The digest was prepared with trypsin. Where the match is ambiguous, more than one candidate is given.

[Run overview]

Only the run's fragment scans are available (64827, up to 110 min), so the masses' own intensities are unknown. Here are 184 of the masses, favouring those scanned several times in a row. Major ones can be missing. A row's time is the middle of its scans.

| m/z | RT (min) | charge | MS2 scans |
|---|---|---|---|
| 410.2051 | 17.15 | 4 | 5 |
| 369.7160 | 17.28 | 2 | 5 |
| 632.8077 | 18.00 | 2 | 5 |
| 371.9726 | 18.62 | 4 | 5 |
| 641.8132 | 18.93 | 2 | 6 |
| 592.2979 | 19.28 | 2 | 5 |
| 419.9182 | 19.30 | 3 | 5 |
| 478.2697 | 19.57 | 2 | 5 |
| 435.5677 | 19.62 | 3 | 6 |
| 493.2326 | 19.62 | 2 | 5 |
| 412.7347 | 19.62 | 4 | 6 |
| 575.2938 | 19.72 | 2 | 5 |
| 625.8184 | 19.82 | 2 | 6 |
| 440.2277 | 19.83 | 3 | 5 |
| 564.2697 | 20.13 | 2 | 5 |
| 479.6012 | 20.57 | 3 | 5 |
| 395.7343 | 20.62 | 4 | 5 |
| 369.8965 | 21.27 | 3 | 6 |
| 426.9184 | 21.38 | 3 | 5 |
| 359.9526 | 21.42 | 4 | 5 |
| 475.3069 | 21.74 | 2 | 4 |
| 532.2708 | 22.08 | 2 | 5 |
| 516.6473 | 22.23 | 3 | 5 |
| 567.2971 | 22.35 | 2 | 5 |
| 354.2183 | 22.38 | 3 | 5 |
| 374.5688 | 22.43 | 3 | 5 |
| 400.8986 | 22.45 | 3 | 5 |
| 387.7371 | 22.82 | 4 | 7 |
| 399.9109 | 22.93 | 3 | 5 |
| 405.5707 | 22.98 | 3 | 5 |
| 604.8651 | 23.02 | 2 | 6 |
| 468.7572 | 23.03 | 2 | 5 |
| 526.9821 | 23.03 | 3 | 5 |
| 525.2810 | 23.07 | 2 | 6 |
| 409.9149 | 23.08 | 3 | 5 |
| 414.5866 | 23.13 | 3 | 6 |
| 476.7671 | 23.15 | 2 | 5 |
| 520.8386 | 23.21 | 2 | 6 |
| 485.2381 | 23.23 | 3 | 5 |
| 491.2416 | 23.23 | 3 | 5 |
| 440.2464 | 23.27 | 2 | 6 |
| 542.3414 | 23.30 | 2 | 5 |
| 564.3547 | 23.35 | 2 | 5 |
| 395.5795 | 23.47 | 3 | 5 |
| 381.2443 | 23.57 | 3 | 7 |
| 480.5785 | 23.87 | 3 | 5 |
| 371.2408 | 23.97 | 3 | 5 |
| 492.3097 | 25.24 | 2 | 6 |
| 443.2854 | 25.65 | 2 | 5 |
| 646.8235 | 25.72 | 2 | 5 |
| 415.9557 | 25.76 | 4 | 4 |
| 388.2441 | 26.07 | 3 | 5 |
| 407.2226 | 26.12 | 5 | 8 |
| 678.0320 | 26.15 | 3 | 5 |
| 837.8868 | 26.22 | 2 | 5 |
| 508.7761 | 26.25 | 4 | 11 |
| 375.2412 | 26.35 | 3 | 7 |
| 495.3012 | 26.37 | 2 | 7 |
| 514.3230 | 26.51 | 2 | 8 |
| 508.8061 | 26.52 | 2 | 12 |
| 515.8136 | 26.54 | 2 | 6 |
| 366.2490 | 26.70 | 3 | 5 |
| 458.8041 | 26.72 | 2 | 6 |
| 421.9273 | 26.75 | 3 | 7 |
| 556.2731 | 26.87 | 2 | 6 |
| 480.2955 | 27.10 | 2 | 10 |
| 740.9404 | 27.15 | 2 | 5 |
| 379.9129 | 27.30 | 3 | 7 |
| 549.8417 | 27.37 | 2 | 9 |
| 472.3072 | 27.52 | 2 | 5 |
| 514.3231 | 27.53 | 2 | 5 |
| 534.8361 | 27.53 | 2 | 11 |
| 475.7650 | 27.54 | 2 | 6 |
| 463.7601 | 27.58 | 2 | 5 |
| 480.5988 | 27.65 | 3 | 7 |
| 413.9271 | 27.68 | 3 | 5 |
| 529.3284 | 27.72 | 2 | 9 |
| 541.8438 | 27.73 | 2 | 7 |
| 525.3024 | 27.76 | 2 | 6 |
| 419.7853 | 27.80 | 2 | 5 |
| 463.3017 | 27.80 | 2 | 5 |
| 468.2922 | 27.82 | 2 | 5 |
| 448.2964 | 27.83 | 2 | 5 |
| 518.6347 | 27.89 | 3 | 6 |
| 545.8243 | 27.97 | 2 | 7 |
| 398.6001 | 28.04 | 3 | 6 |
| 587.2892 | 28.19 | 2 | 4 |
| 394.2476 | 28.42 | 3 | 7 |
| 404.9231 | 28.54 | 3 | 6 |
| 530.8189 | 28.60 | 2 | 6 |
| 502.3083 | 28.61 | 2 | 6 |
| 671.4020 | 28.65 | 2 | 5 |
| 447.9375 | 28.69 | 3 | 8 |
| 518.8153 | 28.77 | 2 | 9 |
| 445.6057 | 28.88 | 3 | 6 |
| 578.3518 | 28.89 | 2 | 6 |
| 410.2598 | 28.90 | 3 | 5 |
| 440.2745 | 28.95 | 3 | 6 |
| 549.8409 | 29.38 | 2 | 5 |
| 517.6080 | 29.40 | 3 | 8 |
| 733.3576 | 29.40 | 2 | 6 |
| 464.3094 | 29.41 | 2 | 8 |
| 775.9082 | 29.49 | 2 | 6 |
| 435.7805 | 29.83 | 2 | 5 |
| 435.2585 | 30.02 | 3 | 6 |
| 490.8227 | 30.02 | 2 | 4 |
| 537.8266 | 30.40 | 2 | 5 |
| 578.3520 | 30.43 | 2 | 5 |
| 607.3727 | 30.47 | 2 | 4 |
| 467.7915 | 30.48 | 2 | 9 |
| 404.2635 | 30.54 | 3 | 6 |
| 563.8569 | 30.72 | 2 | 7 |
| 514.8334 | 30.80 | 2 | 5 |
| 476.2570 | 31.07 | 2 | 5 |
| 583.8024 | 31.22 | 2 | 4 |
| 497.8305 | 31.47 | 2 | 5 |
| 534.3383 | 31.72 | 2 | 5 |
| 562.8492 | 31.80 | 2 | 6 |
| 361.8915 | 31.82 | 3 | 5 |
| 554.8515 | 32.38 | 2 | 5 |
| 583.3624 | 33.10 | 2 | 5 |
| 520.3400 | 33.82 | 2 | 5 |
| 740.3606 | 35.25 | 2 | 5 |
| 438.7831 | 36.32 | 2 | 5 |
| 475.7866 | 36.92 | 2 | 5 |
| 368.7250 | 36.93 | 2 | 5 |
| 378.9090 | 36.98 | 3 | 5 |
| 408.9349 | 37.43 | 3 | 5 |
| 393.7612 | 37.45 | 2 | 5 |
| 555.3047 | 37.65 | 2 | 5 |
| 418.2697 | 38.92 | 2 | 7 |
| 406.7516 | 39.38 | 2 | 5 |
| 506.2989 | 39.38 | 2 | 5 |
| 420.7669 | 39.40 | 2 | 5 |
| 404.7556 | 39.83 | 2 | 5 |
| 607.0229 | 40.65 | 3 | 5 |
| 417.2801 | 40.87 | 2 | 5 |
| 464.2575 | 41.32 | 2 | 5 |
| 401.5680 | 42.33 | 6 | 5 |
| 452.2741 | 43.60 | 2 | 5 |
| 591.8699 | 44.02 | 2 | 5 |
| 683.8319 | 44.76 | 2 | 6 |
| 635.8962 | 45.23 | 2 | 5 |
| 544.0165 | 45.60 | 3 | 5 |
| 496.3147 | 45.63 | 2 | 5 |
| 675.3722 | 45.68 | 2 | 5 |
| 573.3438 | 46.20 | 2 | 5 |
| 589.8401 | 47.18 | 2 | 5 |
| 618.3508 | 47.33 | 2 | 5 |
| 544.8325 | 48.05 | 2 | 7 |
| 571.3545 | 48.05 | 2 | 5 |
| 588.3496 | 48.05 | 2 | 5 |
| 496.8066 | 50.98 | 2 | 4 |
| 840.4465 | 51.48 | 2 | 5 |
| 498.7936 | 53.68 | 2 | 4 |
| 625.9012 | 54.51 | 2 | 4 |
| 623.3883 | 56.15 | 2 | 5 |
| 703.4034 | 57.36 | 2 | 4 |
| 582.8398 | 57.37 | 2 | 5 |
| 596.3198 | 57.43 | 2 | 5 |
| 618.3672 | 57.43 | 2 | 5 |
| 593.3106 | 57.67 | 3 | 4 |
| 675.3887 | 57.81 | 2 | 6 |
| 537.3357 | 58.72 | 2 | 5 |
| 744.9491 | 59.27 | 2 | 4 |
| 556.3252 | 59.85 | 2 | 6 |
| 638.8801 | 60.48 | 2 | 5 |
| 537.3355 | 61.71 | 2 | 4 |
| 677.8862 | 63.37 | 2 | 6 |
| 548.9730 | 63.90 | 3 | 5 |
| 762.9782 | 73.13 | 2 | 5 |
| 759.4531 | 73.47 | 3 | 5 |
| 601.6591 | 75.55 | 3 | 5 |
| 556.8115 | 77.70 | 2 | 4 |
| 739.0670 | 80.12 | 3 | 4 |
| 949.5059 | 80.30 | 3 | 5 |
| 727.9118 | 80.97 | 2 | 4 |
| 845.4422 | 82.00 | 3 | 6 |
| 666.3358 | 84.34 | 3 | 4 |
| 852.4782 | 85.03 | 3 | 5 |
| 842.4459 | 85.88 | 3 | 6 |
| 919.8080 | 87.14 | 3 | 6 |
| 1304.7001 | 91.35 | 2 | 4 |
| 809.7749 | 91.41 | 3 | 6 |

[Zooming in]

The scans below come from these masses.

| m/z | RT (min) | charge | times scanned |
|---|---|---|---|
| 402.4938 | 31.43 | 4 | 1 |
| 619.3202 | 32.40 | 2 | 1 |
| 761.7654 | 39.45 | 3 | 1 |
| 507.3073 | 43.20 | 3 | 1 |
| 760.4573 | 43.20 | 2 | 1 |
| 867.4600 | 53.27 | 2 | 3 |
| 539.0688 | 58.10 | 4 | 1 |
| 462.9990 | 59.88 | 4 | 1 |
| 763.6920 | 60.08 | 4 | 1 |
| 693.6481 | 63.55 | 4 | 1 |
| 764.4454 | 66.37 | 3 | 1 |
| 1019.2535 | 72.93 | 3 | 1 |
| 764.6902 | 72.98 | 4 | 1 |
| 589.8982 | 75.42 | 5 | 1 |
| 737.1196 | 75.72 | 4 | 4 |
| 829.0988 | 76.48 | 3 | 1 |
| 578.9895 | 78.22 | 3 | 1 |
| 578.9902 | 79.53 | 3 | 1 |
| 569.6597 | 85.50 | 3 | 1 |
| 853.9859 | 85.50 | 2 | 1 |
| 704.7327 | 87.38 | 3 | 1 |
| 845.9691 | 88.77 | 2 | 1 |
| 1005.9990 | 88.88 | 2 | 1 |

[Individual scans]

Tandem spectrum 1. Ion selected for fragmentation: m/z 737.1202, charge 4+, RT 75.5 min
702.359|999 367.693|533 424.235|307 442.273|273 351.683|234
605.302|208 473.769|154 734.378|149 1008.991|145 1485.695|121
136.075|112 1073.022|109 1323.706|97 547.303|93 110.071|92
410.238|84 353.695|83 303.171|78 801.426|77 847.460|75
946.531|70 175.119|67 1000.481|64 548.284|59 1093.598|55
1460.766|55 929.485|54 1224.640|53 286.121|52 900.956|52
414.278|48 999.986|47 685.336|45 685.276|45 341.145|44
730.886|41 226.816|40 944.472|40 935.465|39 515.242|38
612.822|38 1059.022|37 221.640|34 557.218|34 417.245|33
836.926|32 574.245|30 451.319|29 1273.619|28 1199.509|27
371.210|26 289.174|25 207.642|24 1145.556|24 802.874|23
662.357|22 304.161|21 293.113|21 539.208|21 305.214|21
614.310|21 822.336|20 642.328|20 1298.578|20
What each peak is:
  175.12 y1 +R
  304.16 y2 +E
  417.25 y3 +I
  548.28 y4 +M
  605.30 y5 +G
  702.36 y6 +P
  351.68 y6++
  801.43 y7 +V
  929.49 y8 +Q
  1145.56 y10 +SE
  1273.62 y11 +Q
  1485.70 y13 +PD
  442.27 b1 +(+304.21)-H
  221.64 b1++
  303.17 b2++ +Y
  734.38 b3 +E
  367.69 b3++
  847.46 b4 +I
  424.24 b4++
  946.53 b5 +V
  473.77 b5++
  1093.60 b6 +F
  547.30 b6++
  1224.64 b7 +M
  612.82 b7++
  1323.71 b8 +V
  662.36 b8++
  1460.77 b9 +H
  730.89 b9++
  836.93 b11++ +PD
  900.96 b12++ +Q
  944.47 b13++ +S
  1008.99 b14++ +E
  1073.02 b15++ +Q
  685.34 y6-NH3
  802.87 y14-H2O++
  935.47 b13-H2O++
  999.99 b14-H2O++
  414.28 a1
  286.12 PGM internal
  293.11 YE internal
  341.15 PDQ internal
  515.24 FMVH internal
  557.22 PDQSE internal
  685.28 PDQSEQ internal
  110.07 imm H
  136.08 imm Y
  305.21 whole tag
  1000.48 b14-H2O++ 13C
Possible identities:
  (+304.21)-HYEIVFMVHPDQSEQVPGMIER	99%

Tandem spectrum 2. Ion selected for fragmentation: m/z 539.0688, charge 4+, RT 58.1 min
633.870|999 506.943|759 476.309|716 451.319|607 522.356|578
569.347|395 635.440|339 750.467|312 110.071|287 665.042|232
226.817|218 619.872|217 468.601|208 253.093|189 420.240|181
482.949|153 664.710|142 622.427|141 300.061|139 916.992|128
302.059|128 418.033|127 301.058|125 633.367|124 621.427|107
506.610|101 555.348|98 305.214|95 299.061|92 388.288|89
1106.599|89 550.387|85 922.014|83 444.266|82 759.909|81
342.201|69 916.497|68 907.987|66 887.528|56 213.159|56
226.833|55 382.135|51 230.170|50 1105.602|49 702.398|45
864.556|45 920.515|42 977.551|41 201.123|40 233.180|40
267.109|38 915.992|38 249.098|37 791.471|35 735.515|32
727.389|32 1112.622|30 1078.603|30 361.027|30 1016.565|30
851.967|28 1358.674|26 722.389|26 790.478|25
What each peak is:
  451.32 y1 +K(+304.21)
  522.36 y2 +A
  635.44 y3 +L
  750.47 y4 +D
  887.53 y5 +H
  444.27 y5++
  1016.57 y6 +E
  420.24 b1 +(+304.21)-D
  476.31 b3++ +VK(+304.21)
  569.35 b4++ +W
  633.87 b5++ +E
  702.40 b6++ +H
  468.60 b6+++
  759.91 b7++ +D
  506.94 b7+++
  851.97 b9++ +LA
  249.10 EH-H2O internal
  253.09 HD internal
  267.11 EH internal
  382.14 EHD internal
  110.07 imm H
  305.21 whole tag
Possible identities:
  (+304.21)-DVK(+304.21)WEHDLAK(+304.21)	99%

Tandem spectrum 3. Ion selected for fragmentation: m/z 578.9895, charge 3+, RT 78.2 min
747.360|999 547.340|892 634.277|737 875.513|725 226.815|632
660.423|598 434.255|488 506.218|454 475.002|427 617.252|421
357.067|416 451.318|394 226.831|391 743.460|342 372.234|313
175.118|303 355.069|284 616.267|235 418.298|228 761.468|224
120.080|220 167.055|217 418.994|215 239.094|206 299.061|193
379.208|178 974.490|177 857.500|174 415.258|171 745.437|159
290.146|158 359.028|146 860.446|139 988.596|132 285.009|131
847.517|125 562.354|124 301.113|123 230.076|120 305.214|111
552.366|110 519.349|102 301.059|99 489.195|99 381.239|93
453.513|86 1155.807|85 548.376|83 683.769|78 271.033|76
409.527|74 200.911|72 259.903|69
What each peak is:
  175.12 y1 +R
  290.15 y2 +D
  506.22 y4 +SE
  634.28 y5 +Q
  747.36 y6 +I
  860.45 y7 +I
  974.49 y8 +N
  434.26 b1 +(+304.21)-Q(+0.98)
  547.34 b2 +I
  660.42 b3 +L
  761.47 b4 +T
  875.51 b5 +N
  988.60 b6 +I
  489.20 y4-NH3
  616.27 y5-H2O
  617.25 y5-NH3
  743.46 b4-H2O
  857.50 b5-H2O
  519.35 a2
  847.52 a5
  305.21 whole tag
Possible identities:
  (+304.21)-Q(+0.98)ILTNIIQSEDR	99%

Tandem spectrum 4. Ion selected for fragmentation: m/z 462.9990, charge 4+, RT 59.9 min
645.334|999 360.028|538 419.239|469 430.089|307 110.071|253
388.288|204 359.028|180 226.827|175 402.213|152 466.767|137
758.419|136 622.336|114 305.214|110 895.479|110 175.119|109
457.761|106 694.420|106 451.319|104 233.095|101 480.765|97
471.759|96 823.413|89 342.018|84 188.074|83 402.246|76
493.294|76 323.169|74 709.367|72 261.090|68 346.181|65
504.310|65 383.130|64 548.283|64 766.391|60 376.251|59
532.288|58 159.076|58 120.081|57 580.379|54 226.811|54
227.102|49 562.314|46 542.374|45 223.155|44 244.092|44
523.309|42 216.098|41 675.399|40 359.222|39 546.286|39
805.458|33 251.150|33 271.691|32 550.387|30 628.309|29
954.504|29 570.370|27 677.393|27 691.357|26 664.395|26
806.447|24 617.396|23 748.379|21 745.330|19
What each peak is:
  175.12 y1 +R
  419.24 y3 +PF
  548.28 y4 +E
  645.33 y5 +P
  323.17 y5++
  758.42 y6 +L
  895.48 y7 +H
  664.40 y8++ +K(+304.21)
  261.09 b2 +ME
  954.50 b5 +NFK(+304.21)
  546.29 b6++ +H
  628.31 y5-NH3
  233.10 a2
  216.10 EN-CO internal
  223.16 HL-CO internal
  227.10 PE internal
  244.09 EN internal
  251.15 HL internal
  542.37 K(+304.21)H-CO internal
  570.37 K(+304.21)H internal
  580.38 FK(+304.21) internal
  694.42 NFK(+304.21) internal
  110.07 imm H
  120.08 imm F
  305.21 whole tag
Possible identities:
  MENFK(+304.21)HLPEPFR	99%

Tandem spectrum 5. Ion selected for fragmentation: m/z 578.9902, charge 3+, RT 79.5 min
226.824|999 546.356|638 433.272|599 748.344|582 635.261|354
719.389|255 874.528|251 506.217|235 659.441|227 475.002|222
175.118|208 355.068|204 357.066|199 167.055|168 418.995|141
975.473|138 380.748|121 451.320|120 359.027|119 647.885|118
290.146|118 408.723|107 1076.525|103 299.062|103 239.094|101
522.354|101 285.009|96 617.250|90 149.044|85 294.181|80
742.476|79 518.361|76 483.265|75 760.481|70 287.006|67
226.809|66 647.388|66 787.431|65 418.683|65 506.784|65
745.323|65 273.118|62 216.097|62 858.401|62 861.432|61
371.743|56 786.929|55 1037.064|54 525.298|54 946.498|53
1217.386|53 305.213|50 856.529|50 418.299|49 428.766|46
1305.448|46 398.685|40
The same precursor as scan 3. A modification may sit on another residue here, which would move the fragments between the two sites. Shared peaks include that scan's y1, y2 and y4.
What each peak is:
  175.12 y1 +R
  290.15 y2 +D
  506.22 y4 +SE
  635.26 y5 +Q(+0.98)
  748.34 y6 +I
  861.43 y7 +I
  975.47 y8 +N
  1076.53 y9 +T
  433.27 b1 +(+304.21)-Q
  546.36 b2 +I
  659.44 b3 +L
  760.48 b4 +T
  874.53 b5 +N
  273.12 y2-NH3
  617.25 y5-H2O
  742.48 b4-H2O
  856.53 b5-H2O
  518.36 a2
  216.10 TN internal
  305.21 whole tag
Possible identities:
  (+304.21)-QILTNIIQ(+0.98)SEDR	99%

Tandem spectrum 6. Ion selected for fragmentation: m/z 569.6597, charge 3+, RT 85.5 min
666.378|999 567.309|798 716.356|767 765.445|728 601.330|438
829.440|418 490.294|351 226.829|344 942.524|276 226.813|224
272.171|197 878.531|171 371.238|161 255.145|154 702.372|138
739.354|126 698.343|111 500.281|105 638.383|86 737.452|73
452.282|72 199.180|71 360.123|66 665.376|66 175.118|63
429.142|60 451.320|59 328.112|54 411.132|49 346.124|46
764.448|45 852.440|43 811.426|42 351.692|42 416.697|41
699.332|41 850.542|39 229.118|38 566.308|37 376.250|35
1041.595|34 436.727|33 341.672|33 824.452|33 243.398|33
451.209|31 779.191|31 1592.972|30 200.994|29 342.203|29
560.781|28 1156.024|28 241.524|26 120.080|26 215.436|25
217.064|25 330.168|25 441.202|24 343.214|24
What each peak is:
  175.12 y1 +R
  272.17 y2 +P
  371.24 y3 +V
  500.28 y4 +E
  601.33 y5 +T
  716.36 y6 +D
  829.44 y7 +I
  942.52 y8 +L
  1041.60 y9 +V
  452.28 b1 +(+304.21)-F
  567.31 b2 +D
  666.38 b3 +V
  765.45 b4 +V
  878.53 b5 +L
  255.15 y2-NH3
  698.34 y6-H2O
  699.33 y6-NH3
  811.43 y7-H2O
  638.38 a3
  737.45 a4
  229.12 ID internal
  328.11 DTE-H2O internal
  330.17 IDT internal
  342.20 LID internal
  346.12 DTE internal
  120.08 imm F
Possible identities:
  (+304.21)-FDVVLIDTEVPR	99%

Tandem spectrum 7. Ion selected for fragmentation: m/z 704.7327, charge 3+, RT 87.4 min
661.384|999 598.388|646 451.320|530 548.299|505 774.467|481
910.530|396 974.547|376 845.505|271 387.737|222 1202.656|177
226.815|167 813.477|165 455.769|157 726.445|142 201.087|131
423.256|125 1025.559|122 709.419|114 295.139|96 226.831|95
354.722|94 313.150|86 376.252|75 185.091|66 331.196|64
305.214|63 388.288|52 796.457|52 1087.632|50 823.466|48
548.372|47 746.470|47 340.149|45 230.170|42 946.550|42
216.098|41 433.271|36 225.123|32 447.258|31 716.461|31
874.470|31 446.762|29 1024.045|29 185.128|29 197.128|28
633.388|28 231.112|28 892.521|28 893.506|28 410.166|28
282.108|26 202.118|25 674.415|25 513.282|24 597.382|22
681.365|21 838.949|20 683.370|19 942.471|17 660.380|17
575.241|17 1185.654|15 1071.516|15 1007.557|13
What each peak is:
  451.32 y1 +K(+304.21)
  598.39 y2 +F
  726.45 y3 +Q
  813.48 y4 +S
  910.53 y5 +P
  455.77 y5++
  1025.56 y6 +D
  513.28 y6++
  376.25 b1 +(+304.21)-A
  433.27 b2 +G
  548.30 b3 +D
  661.38 b4 +L
  774.47 b5 +L
  845.51 b6 +A
  974.55 b7 +E
  1087.63 b8 +I
  1202.66 b9 +D
  709.42 y3-NH3
  796.46 y4-NH3
  892.52 y5-H2O
  893.51 y5-NH3
  446.76 y5-H2O++
  447.26 y5-NH3++
  1007.56 y6-H2O
  633.39 a4
  746.47 a5
  946.55 a7
  185.09 PS internal
  185.13 LA internal
  201.09 AE internal
  216.10 SQ internal
  295.14 PSQ-H2O internal
  313.15 PSQ internal
  305.21 whole tag
Possible identities:
  (+304.21)-AGDLLAEIDPSQFK(+304.21)	99%

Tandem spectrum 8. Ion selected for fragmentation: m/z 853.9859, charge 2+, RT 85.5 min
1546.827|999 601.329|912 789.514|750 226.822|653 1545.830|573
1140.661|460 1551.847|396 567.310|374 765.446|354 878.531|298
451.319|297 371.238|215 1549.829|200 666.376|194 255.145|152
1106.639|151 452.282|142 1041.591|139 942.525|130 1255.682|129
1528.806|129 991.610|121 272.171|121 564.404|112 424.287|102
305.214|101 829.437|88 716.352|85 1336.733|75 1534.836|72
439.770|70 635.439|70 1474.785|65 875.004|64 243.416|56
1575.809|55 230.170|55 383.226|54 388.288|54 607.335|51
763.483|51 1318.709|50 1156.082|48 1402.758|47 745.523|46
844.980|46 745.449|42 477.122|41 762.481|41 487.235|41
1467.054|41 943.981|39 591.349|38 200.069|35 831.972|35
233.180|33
Same neutral mass as scan 6, at another charge and at about the same time. The peaks in common include that scan's b5, y2, y3, y5, y6, y7, y8 and y9.
What each peak is:
  272.17 y2 +PR
  371.24 y3 +V
  601.33 y5 +TE
  716.35 y6 +D
  829.44 y7 +I
  942.53 y8 +L
  1041.59 y9 +V
  1140.66 y10 +V
  1255.68 y11 +D
  452.28 b1 +(+304.21)-F
  567.31 b2 +D
  666.38 b3 +V
  765.45 b4 +V
  878.53 b5 +L
  991.61 b6 +I
  1106.64 b7 +D
  1336.73 b9 +TE
  255.15 y2-NH3
  1318.71 b9-H2O
  424.29 a1
  844.98 precursor-H2O++
  305.21 whole tag
Possible identities:
  (+304.21)-FDVVLIDTEVPR	99%

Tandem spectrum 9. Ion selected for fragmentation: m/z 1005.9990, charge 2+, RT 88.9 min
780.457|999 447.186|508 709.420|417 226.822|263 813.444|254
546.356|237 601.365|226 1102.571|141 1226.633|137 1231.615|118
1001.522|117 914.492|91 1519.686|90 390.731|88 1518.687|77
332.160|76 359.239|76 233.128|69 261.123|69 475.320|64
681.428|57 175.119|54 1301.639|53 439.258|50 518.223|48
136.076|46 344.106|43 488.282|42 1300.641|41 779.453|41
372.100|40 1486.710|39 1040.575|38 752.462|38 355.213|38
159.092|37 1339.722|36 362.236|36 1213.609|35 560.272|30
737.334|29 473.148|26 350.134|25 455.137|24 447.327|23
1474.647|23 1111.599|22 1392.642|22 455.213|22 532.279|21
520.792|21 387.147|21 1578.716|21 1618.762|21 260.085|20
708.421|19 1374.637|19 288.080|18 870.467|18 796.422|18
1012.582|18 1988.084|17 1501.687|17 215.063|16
What each peak is: none
Possible identities: no reliable match

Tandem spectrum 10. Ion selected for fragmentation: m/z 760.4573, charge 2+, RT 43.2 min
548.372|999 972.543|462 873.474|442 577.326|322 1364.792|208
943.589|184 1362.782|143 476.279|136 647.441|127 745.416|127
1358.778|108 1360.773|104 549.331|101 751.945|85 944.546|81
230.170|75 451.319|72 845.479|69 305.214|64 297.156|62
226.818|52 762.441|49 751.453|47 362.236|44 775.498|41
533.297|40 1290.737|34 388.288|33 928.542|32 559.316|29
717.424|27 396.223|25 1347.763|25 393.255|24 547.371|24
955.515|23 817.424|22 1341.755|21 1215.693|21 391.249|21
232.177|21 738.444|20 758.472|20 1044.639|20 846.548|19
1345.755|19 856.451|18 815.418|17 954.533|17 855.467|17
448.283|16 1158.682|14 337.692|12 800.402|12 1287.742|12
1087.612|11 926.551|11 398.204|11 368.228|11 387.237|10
What each peak is:
  451.32 y1 +K(+304.21)
  548.37 y2 +P
  647.44 y3 +V
  775.50 y4 +Q
  943.59 y6 +PA
  1044.64 y7 +T
  1158.68 y8 +N
  362.24 b1 +(+304.21)-G
  476.28 b2 +N
  577.33 b3 +T
  745.42 b5 +PA
  873.47 b6 +Q
  972.54 b7 +V
  758.47 y4-NH3
  559.32 b3-H2O
  855.47 b6-H2O
  856.45 b6-NH3
  954.53 b7-H2O
  955.52 b7-NH3
  448.28 a2
  549.33 a3
  717.42 a5
  845.48 a6
  944.55 a7
  751.45 precursor-H2O++
  751.95 precursor-NH3++
  297.16 PAQ internal
  396.22 PAQV internal
  398.20 TPAQ internal
  305.21 whole tag
Possible identities:
  (+304.21)-GNTPAQVPK(+304.21)	99%

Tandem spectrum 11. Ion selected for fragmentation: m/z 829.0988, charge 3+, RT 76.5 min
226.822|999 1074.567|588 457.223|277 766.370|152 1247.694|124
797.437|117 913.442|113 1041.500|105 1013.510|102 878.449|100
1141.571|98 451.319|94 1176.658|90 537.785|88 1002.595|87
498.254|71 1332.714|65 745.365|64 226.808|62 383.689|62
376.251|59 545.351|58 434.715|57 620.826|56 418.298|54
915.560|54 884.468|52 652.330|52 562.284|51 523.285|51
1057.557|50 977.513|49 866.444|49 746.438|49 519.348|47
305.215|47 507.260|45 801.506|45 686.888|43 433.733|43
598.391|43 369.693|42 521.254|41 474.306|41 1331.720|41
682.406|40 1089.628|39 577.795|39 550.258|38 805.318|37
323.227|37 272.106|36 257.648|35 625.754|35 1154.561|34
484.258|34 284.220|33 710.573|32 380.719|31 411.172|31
What each peak is:
  878.45 y8
  977.51 y9 +V
  1074.57 y10 +P
  537.79 y10++
  1331.72 y13 +SGI
  376.25 b1 +(+304.21)-A
  523.29 b2 +M(+15.99)
  652.33 b3 +E
  766.37 b4 +N
  913.44 b5 +F
  1041.50 b6 +Q
  305.22 whole tag
  1332.71 y13 13C
Possible identities:
  (+304.21)-AM(+15.99)ENFQISGIPVGANQSFVR	99%
Further peaks fit a co-eluting peptide: (+304.21)-ITYDSEQVASSSSGALITVVR, 3+, precursor 829.78. Ions: y4 474.31, b2 519.35, b3 682.41, b4 797.44, b5 884.47, y9 915.56, y10 1002.60, b6 1013.51, y11 1089.63, b7 1141.57, y12 1176.66, y13 1247.69

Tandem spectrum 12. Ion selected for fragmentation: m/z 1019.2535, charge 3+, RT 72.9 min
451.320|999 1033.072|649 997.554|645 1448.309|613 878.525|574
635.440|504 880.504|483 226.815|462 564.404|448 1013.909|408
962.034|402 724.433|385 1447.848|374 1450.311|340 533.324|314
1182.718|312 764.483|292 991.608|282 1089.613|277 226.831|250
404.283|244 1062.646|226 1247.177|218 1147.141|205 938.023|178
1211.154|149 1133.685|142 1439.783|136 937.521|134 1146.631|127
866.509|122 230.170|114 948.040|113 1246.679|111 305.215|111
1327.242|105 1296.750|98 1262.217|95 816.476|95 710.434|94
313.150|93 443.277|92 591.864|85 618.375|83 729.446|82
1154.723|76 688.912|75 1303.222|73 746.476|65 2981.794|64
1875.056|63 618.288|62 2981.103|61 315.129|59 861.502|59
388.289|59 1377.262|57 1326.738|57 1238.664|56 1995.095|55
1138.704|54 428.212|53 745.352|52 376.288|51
What each peak is:
  451.32 y1 +K(+304.21)
  564.40 y2 +I
  635.44 y3 +A
  764.48 y4 +E
  878.53 y5 +N
  991.61 y6 +L
  1062.65 y7 +A
  1133.69 y8 +A
  1296.75 y9 +Y
  937.52 y15++
  1262.22 y21++
  1326.74 y22++ +E
  404.28 b1 +(+304.21)-V
  533.32 b2 +E
  729.45 b4 +PV
  443.28 b5++ +R
  1182.72 b8 +PVT
  591.86 b8++
  688.91 b10++ +PP
  1447.85 b11 +A
  724.43 b11++
  816.48 b13++ +PS
  880.50 b14++ +Q
  962.03 b15++ +Y
  997.55 b16++ +A
  1033.07 b17++ +A
  1089.61 b18++ +L
  1146.63 b19++ +N
  1211.15 b20++ +E
  1246.68 b21++ +A
  1303.22 b22++ +I
  746.48 y4-H2O
  861.50 y5-NH3
  376.29 a1
  1154.72 a8
  313.15 PSQ internal
  315.13 NEA internal
  428.21 ALNE internal
  618.29 PSQYAA internal
  305.22 whole tag
  938.02 y15++ 13C
  1147.14 b19++ 13C
  1247.18 b21++ 13C
  1327.24 y22++ 13C
Possible identities:
  (+304.21)-VEPVRPVTPPAPSQYAALNEAIK(+304.21)	99%

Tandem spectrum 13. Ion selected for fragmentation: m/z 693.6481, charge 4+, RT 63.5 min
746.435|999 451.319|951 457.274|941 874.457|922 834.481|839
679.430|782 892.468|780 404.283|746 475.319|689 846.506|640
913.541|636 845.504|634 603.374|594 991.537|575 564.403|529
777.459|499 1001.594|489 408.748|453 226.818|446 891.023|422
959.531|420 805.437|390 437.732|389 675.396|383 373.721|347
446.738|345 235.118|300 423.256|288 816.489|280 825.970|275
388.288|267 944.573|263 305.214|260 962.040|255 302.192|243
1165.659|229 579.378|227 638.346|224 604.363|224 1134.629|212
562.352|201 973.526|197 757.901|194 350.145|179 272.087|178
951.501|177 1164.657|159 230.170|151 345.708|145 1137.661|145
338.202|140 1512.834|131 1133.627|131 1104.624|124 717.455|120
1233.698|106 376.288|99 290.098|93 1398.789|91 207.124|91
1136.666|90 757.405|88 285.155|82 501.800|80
What each peak is:
  451.32 y1 +K(+304.21)
  579.38 y2 +Q
  951.50 y5 +EEN
  777.46 y8++ +GLK(+304.21)
  834.48 y9++ +N
  891.02 y10++ +I
  404.28 b1 +(+304.21)-V
  475.32 b2 +A
  603.37 b3 +Q
  805.44 b5 +SD
  892.47 b6 +S
  991.54 b7 +V
  1104.62 b8 +I
  562.35 y2-NH3
  825.97 y9-NH3++
  874.46 b6-H2O
  973.53 b7-H2O
  376.29 a1
  272.09 SDS-H2O internal
  285.16 ING internal
  290.10 SDS internal
  717.46 NGLK(+304.21) internal
  305.21 whole tag
Possible identities:
  (+304.21)-VAQSDSVINGLK(+304.21)EENQK(+304.21)	99%
Further peaks fit a co-eluting peptide: (+304.21)-VAEAAVVGYPHDIK(+304.21), 3+, precursor 693.07. Ions: y2 564.40, b3 604.36, b4 675.40, y3 679.43, b5 746.44, y4 816.49, b6 845.50, y5 913.54, b7 944.57, b8 1001.59, y7 1133.63, b9 1164.66

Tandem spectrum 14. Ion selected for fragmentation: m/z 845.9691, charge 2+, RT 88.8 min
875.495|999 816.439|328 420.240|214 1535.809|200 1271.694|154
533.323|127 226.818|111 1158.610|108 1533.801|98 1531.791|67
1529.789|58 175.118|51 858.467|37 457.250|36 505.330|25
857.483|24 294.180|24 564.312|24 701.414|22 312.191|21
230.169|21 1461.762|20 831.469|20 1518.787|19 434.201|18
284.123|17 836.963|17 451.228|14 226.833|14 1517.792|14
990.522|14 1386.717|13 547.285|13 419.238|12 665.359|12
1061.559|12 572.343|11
What each peak is:
  175.12 y1 +R
  451.23 y3 +FE
  564.31 y4 +L
  665.36 y5 +T
  875.50 y7 +PL
  990.52 y8 +D
  1061.56 y9 +A
  1158.61 y10 +P
  1271.69 y11 +L
  420.24 b1 +(+304.21)-D
  533.32 b2 +L
  701.41 b4 +PA
  816.44 b5 +D
  434.20 y3-NH3
  547.29 y4-NH3
  857.48 y7-H2O
  858.47 y7-NH3
  505.33 a2
  836.96 precursor-H2O++
  284.12 PAD internal
  294.18 PLT-H2O internal
  312.19 PLT internal
  572.34 PLTLF internal
Possible identities:
  (+304.21)-DLPADPLTLFER	99%

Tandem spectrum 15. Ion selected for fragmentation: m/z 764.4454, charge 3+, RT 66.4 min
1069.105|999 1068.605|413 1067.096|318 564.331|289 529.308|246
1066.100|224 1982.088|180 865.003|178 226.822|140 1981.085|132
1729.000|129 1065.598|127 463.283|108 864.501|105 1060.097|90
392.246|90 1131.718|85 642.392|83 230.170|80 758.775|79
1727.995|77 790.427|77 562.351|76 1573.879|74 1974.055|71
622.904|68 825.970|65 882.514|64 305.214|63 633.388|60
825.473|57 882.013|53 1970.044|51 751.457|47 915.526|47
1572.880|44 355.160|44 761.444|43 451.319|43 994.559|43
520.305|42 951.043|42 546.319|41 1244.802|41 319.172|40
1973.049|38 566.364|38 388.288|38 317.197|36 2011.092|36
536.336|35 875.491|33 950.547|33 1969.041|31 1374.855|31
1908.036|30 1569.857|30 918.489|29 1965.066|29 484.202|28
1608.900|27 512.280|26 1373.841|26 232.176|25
What each peak is:
  319.17 y3 +GSR
  529.31 y5 +PL
  642.39 y6 +L
  1131.72 y8 +GK(+304.21)
  566.36 y8++
  1244.80 y9 +L
  622.90 y9++
  1373.84 y10 +E
  751.46 y11++ +Q
  1728.00 y13 +PE
  864.50 y13++
  950.55 y15++ +AT
  392.25 b1 +(+304.21)-S
  463.28 b2 +A
  564.33 b3 +T
  790.43 b5 +PE
  918.49 b6 +Q
  825.47 b10++
  882.01 b11++ +L
  512.28 y5-NH3
  546.32 b3-H2O
  536.34 a3
  758.78 precursor-NH3+++
  355.16 PEQ internal
  484.20 PEQE internal
  305.21 whole tag
  825.97 b10++ 13C
  865.00 y13++ 13C
  882.51 b11++ 13C
  951.04 y15++ 13C
  1374.86 y10 13C
  1729.00 y13 13C
Possible identities:
  (+304.21)-SATPEQELGK(+304.21)LPLGSR	99%

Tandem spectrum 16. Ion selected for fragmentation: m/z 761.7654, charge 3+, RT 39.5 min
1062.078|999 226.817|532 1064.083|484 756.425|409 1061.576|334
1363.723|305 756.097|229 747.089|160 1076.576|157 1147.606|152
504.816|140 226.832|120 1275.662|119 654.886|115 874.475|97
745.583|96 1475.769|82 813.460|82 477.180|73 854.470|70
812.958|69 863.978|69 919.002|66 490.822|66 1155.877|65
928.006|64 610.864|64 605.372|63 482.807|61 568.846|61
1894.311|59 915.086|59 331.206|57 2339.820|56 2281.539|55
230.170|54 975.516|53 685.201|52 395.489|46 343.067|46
What each peak is:
  331.21 y3 +VGR
  874.48 y8
  975.52 y9 +T
  1147.61 y11 +TA
  1275.66 y12 +Q
  1475.77 y14 +TV
  504.82 b6++
  568.85 b7++ +Q
  654.89 b9++ +TA
  812.96 b12++ +TSQ
  610.86 b8-NH3++
  854.47 b13-H2O++
  919.00 b14-NH3++
  756.10 precursor-NH3+++
  756.43 precursor-NH3+++ 13C
  813.46 b12++ 13C
Possible identities:
  (+304.21)-LRPHTVQTATSQTQVVGR	90%

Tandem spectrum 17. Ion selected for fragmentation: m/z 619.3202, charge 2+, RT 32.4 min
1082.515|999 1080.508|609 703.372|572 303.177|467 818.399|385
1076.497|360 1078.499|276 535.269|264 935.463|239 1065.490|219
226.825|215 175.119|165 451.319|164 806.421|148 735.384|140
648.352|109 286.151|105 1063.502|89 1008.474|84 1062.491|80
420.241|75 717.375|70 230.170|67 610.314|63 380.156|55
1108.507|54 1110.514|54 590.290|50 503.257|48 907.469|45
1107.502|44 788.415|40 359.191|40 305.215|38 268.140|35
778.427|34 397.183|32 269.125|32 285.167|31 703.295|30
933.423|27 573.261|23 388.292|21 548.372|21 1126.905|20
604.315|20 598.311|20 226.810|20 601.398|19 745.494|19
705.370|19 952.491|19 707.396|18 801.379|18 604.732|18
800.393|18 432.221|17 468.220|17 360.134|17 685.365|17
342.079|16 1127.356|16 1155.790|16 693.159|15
What each peak is:
  175.12 y1 +R
  303.18 y2 +Q
  432.22 y3 +E
  503.26 y4 +A
  590.29 y5 +S
  703.37 y6 +L
  818.40 y7 +D
  420.24 b1 +(+304.21)-D
  535.27 b2 +D
  648.35 b3 +L
  735.38 b4 +S
  806.42 b5 +A
  935.46 b6 +E
  285.17 y2-H2O
  286.15 y2-NH3
  573.26 y5-NH3
  685.37 y6-H2O
  800.39 y7-H2O
  801.38 y7-NH3
  717.38 b4-H2O
  788.42 b5-H2O
  778.43 a5
  907.47 a6
  610.31 precursor-H2O++
  305.22 whole tag
Possible identities:
  (+304.21)-DDLSAEQR	99%

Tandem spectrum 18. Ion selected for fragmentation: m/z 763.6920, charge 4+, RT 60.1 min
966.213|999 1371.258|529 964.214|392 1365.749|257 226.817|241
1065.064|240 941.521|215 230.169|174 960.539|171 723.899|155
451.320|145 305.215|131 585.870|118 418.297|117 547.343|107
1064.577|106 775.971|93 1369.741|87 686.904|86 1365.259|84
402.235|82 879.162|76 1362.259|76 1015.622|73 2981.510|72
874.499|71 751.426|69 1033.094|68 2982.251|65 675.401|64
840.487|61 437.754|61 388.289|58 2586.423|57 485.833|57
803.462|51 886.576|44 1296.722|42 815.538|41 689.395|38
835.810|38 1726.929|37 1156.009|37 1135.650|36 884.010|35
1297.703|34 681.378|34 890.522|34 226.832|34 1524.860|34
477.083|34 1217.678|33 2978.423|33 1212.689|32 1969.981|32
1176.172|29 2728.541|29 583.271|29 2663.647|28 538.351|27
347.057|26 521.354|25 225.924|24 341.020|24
What each peak is:
  451.32 y1 +K(+304.21)
  485.83 y3++ +SK(+304.21)
  521.35 y4++ +A
  585.87 y5++ +E
  686.90 y7++ +SD
  751.43 y8++ +E
  1033.09 y10++ +MK(+304.21)
  835.81 y14+++
  418.30 b1 +(+304.21)-L
  547.34 b2 +E
  675.40 b3 +Q
  803.46 b4 +Q
  874.50 b5 +A
  775.97 b8++ +LMK(+304.21)
  840.49 b9++ +E
  884.01 b10++ +S
  941.52 b11++ +D
  305.22 whole tag
Possible identities:
  (+304.21)-LEQQALMK(+304.21)ESDEASK(+304.21)K(+304.21)	99%

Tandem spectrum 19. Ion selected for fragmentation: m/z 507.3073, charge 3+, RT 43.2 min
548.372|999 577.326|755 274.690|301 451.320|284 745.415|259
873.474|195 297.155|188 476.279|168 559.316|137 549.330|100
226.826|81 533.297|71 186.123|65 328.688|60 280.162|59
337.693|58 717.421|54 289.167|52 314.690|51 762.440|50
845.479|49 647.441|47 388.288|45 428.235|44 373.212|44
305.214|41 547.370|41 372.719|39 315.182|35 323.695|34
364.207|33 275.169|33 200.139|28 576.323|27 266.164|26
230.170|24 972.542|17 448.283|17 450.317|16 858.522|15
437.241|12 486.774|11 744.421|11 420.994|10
The same neutral mass as scan 10, in a different charge state and at about the same time. Shared peaks include scan 10's b2, b3, b5, b6, b7, y1, y2 and y3.
What each peak is:
  451.32 y1 +K(+304.21)
  548.37 y2 +P
  274.69 y2++
  647.44 y3 +V
  476.28 b2 +(+304.21)-GN
  577.33 b3 +T
  745.42 b5 +PA
  873.47 b6 +Q
  972.54 b7 +V
  559.32 b3-H2O
  448.28 a2
  549.33 a3
  717.42 a5
  845.48 a6
  297.16 PAQ internal
  305.21 whole tag
Possible identities:
  (+304.21)-GNTPAQVPK(+304.21)	99%

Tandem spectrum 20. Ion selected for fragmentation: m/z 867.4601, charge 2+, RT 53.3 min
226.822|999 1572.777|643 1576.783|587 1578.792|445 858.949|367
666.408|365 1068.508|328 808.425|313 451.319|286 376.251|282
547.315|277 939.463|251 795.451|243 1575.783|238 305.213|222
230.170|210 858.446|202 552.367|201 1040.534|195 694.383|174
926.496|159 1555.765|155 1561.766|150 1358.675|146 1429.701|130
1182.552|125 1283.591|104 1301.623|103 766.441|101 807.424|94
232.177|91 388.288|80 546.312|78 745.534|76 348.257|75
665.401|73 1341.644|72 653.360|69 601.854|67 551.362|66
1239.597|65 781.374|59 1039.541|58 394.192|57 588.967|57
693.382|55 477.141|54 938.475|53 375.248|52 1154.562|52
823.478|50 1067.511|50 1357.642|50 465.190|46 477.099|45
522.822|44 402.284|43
What each peak is:
  451.32 y1 +K(+304.21)
  552.37 y2 +T
  666.41 y3 +N
  795.45 y4 +E
  926.50 y5 +M
  1040.53 y6 +N
  1358.68 y9 +GNF
  376.25 b1 +(+304.21)-A
  547.32 b3 +GN
  694.38 b4 +F
  808.43 b5 +N
  939.46 b6 +M
  1068.51 b7 +E
  1182.55 b8 +N
  1283.59 b9 +T
  1341.64 y9-NH3
  348.26 a1
  1154.56 a8
  858.45 precursor-H2O++
  858.95 precursor-NH3++
  305.21 whole tag
Possible identities:
  (+304.21)-AGNFNMENTK(+304.21)	99%

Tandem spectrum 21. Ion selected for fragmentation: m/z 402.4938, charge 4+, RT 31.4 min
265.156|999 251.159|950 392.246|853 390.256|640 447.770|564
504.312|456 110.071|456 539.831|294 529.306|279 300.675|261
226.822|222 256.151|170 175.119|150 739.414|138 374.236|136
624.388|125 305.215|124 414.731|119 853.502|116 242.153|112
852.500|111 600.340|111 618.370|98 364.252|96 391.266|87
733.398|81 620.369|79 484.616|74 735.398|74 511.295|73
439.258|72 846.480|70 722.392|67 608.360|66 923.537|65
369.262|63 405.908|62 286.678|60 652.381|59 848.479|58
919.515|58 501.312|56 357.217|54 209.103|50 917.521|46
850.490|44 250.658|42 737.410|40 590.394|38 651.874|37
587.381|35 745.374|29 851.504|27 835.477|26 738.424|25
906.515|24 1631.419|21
What each peak is:
  175.12 y1 +R
  390.26 y4++ +ATK(+304.21)
  447.77 y5++ +N(+0.98)
  504.31 y6++ +L
  539.83 y7++ +A
  608.36 y8++ +H
  405.91 y8+++
  392.25 b1 +(+304.21)-S
  529.31 b2 +H
  265.16 b2++
  600.34 b3 +A
  300.68 b3++
  357.22 b4++ +L
  414.73 b5++ +N(+0.98)
  590.39 y2-NH3
  439.26 y5-NH3++
  511.30 b2-H2O
  256.15 b2-H2O++
  364.25 a1
  501.31 a2
  209.10 HA internal
  110.07 imm H
  305.22 whole tag
Possible identities:
  (+304.21)-SHALN(+0.98)ATK(+304.21)R	99%

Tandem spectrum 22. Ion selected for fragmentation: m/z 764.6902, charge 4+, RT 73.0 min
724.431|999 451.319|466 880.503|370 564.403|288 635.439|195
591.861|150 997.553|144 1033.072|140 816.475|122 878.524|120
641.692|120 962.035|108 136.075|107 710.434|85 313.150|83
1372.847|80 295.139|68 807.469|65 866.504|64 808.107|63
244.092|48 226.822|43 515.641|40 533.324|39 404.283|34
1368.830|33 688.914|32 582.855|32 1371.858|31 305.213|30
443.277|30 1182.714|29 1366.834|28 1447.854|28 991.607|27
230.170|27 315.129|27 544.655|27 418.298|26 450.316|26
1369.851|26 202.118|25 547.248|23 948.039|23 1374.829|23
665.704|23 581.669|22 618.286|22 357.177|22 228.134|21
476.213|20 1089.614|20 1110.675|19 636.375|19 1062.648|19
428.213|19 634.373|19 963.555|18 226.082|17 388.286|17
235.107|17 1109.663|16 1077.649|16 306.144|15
Same neutral mass as scan 12, in a different charge state and at about the same time. Recurring here: scan 12's b17++, b18++, y1, y2, y3, y5, y6 and y7.
What each peak is:
  451.32 y1 +K(+304.21)
  564.40 y2 +I
  635.44 y3 +A
  878.52 y5 +NE
  991.61 y6 +L
  1062.65 y7 +A
  404.28 b1 +(+304.21)-V
  533.32 b2 +E
  443.28 b5++ +PVR
  1182.71 b8 +PVT
  591.86 b8++
  688.91 b10++ +PP
  1447.85 b11 +A
  724.43 b11++
  816.48 b13++ +PS
  880.50 b14++ +Q
  962.04 b15++ +Y
  997.55 b16++ +A
  1033.07 b17++ +A
  1089.61 b18++ +L
  582.86 b8-H2O++
  807.47 b13-H2O++
  226.08 NE-H2O internal
  228.13 LN internal
  235.11 YA internal
  244.09 NE internal
  295.14 PSQ-H2O internal
  306.14 YAA internal
  313.15 PSQ internal
  315.13 NEA internal
  357.18 LNE internal
  428.21 ALNE internal
  476.21 PSQY internal
  547.25 PSQYA internal
  618.29 PSQYAA internal
  136.08 imm Y
  305.21 whole tag
Possible identities:
  (+304.21)-VEPVRPVTPPAPSQYAALNEAIK(+304.21)	99%

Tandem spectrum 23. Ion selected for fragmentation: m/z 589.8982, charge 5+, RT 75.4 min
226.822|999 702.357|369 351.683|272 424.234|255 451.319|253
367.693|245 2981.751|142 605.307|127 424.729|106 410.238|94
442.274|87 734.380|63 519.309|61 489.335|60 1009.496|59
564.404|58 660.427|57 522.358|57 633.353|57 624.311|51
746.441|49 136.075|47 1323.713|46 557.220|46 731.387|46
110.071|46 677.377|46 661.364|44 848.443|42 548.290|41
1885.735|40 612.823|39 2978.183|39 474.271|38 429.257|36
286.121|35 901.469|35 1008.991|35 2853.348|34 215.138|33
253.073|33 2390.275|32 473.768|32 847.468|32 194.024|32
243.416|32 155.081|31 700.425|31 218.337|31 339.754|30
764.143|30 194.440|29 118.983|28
The same neutral mass as scan 1, at another charge and at about the same time. The peaks in common include scan 1's b5++, b7++, b8, b14++, y4, y5, y6 and y6++.
What each peak is:
  548.29 y4
  605.31 y5 +G
  702.36 y6 +P
  351.68 y6++
  442.27 b1 +(+304.21)-H
  734.38 b3 +YE
  367.69 b3++
  847.47 b4 +I
  424.23 b4++
  473.77 b5++ +V
  612.82 b7++ +FM
  1323.71 b8 +V
  1008.99 b14++
  286.12 PGM internal
  557.22 PDQSE internal
  110.07 imm H
  136.08 imm Y
  474.27 b5++ 13C
  1009.50 b14++ 13C
Possible identities:
  (+304.21)-HYEIVFMVHPDQSEQVPGMIER	90%

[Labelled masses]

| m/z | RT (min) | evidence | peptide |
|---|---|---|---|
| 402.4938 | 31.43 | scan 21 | (+304.21)-SHALN(+0.98)ATK(+304.21)R |
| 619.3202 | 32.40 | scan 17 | (+304.21)-DDLSAEQR |
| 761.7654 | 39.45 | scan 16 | (+304.21)-LRPHTVQTATSQTQVVGR |
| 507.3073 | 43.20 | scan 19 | (+304.21)-GNTPAQVPK(+304.21) |
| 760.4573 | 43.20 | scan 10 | (+304.21)-GNTPAQVPK(+304.21) |
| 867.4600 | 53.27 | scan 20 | (+304.21)-AGNFNMENTK(+304.21) |
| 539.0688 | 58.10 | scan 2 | (+304.21)-DVK(+304.21)WEHDLAK(+304.21) |
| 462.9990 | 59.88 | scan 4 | MENFK(+304.21)HLPEPFR |
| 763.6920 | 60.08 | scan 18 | (+304.21)-LEQQALMK(+304.21)ESDEASK(+304.21)K(+304.21) |
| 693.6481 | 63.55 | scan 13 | (+304.21)-VAQSDSVINGLK(+304.21)EENQK(+304.21) |
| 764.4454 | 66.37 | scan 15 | (+304.21)-SATPEQELGK(+304.21)LPLGSR |
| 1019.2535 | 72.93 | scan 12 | (+304.21)-VEPVRPVTPPAPSQYAALNEAIK(+304.21) |
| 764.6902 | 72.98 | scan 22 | (+304.21)-VEPVRPVTPPAPSQYAALNEAIK(+304.21) |
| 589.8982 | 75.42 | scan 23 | (+304.21)-HYEIVFMVHPDQSEQVPGMIER |
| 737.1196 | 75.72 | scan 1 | (+304.21)-HYEIVFMVHPDQSEQVPGMIER |
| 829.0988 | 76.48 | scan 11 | (+304.21)-AM(+15.99)ENFQISGIPVGANQSFVR |
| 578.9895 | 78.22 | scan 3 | (+304.21)-Q(+0.98)ILTNIIQSEDR |
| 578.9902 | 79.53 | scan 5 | (+304.21)-QILTNIIQ(+0.98)SEDR |
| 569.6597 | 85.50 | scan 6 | (+304.21)-FDVVLIDTEVPR |
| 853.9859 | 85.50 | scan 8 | (+304.21)-FDVVLIDTEVPR |
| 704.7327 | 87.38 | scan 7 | (+304.21)-AGDLLAEIDPSQFK(+304.21) |
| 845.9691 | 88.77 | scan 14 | (+304.21)-DLPADPLTLFER |
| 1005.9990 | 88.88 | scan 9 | no label |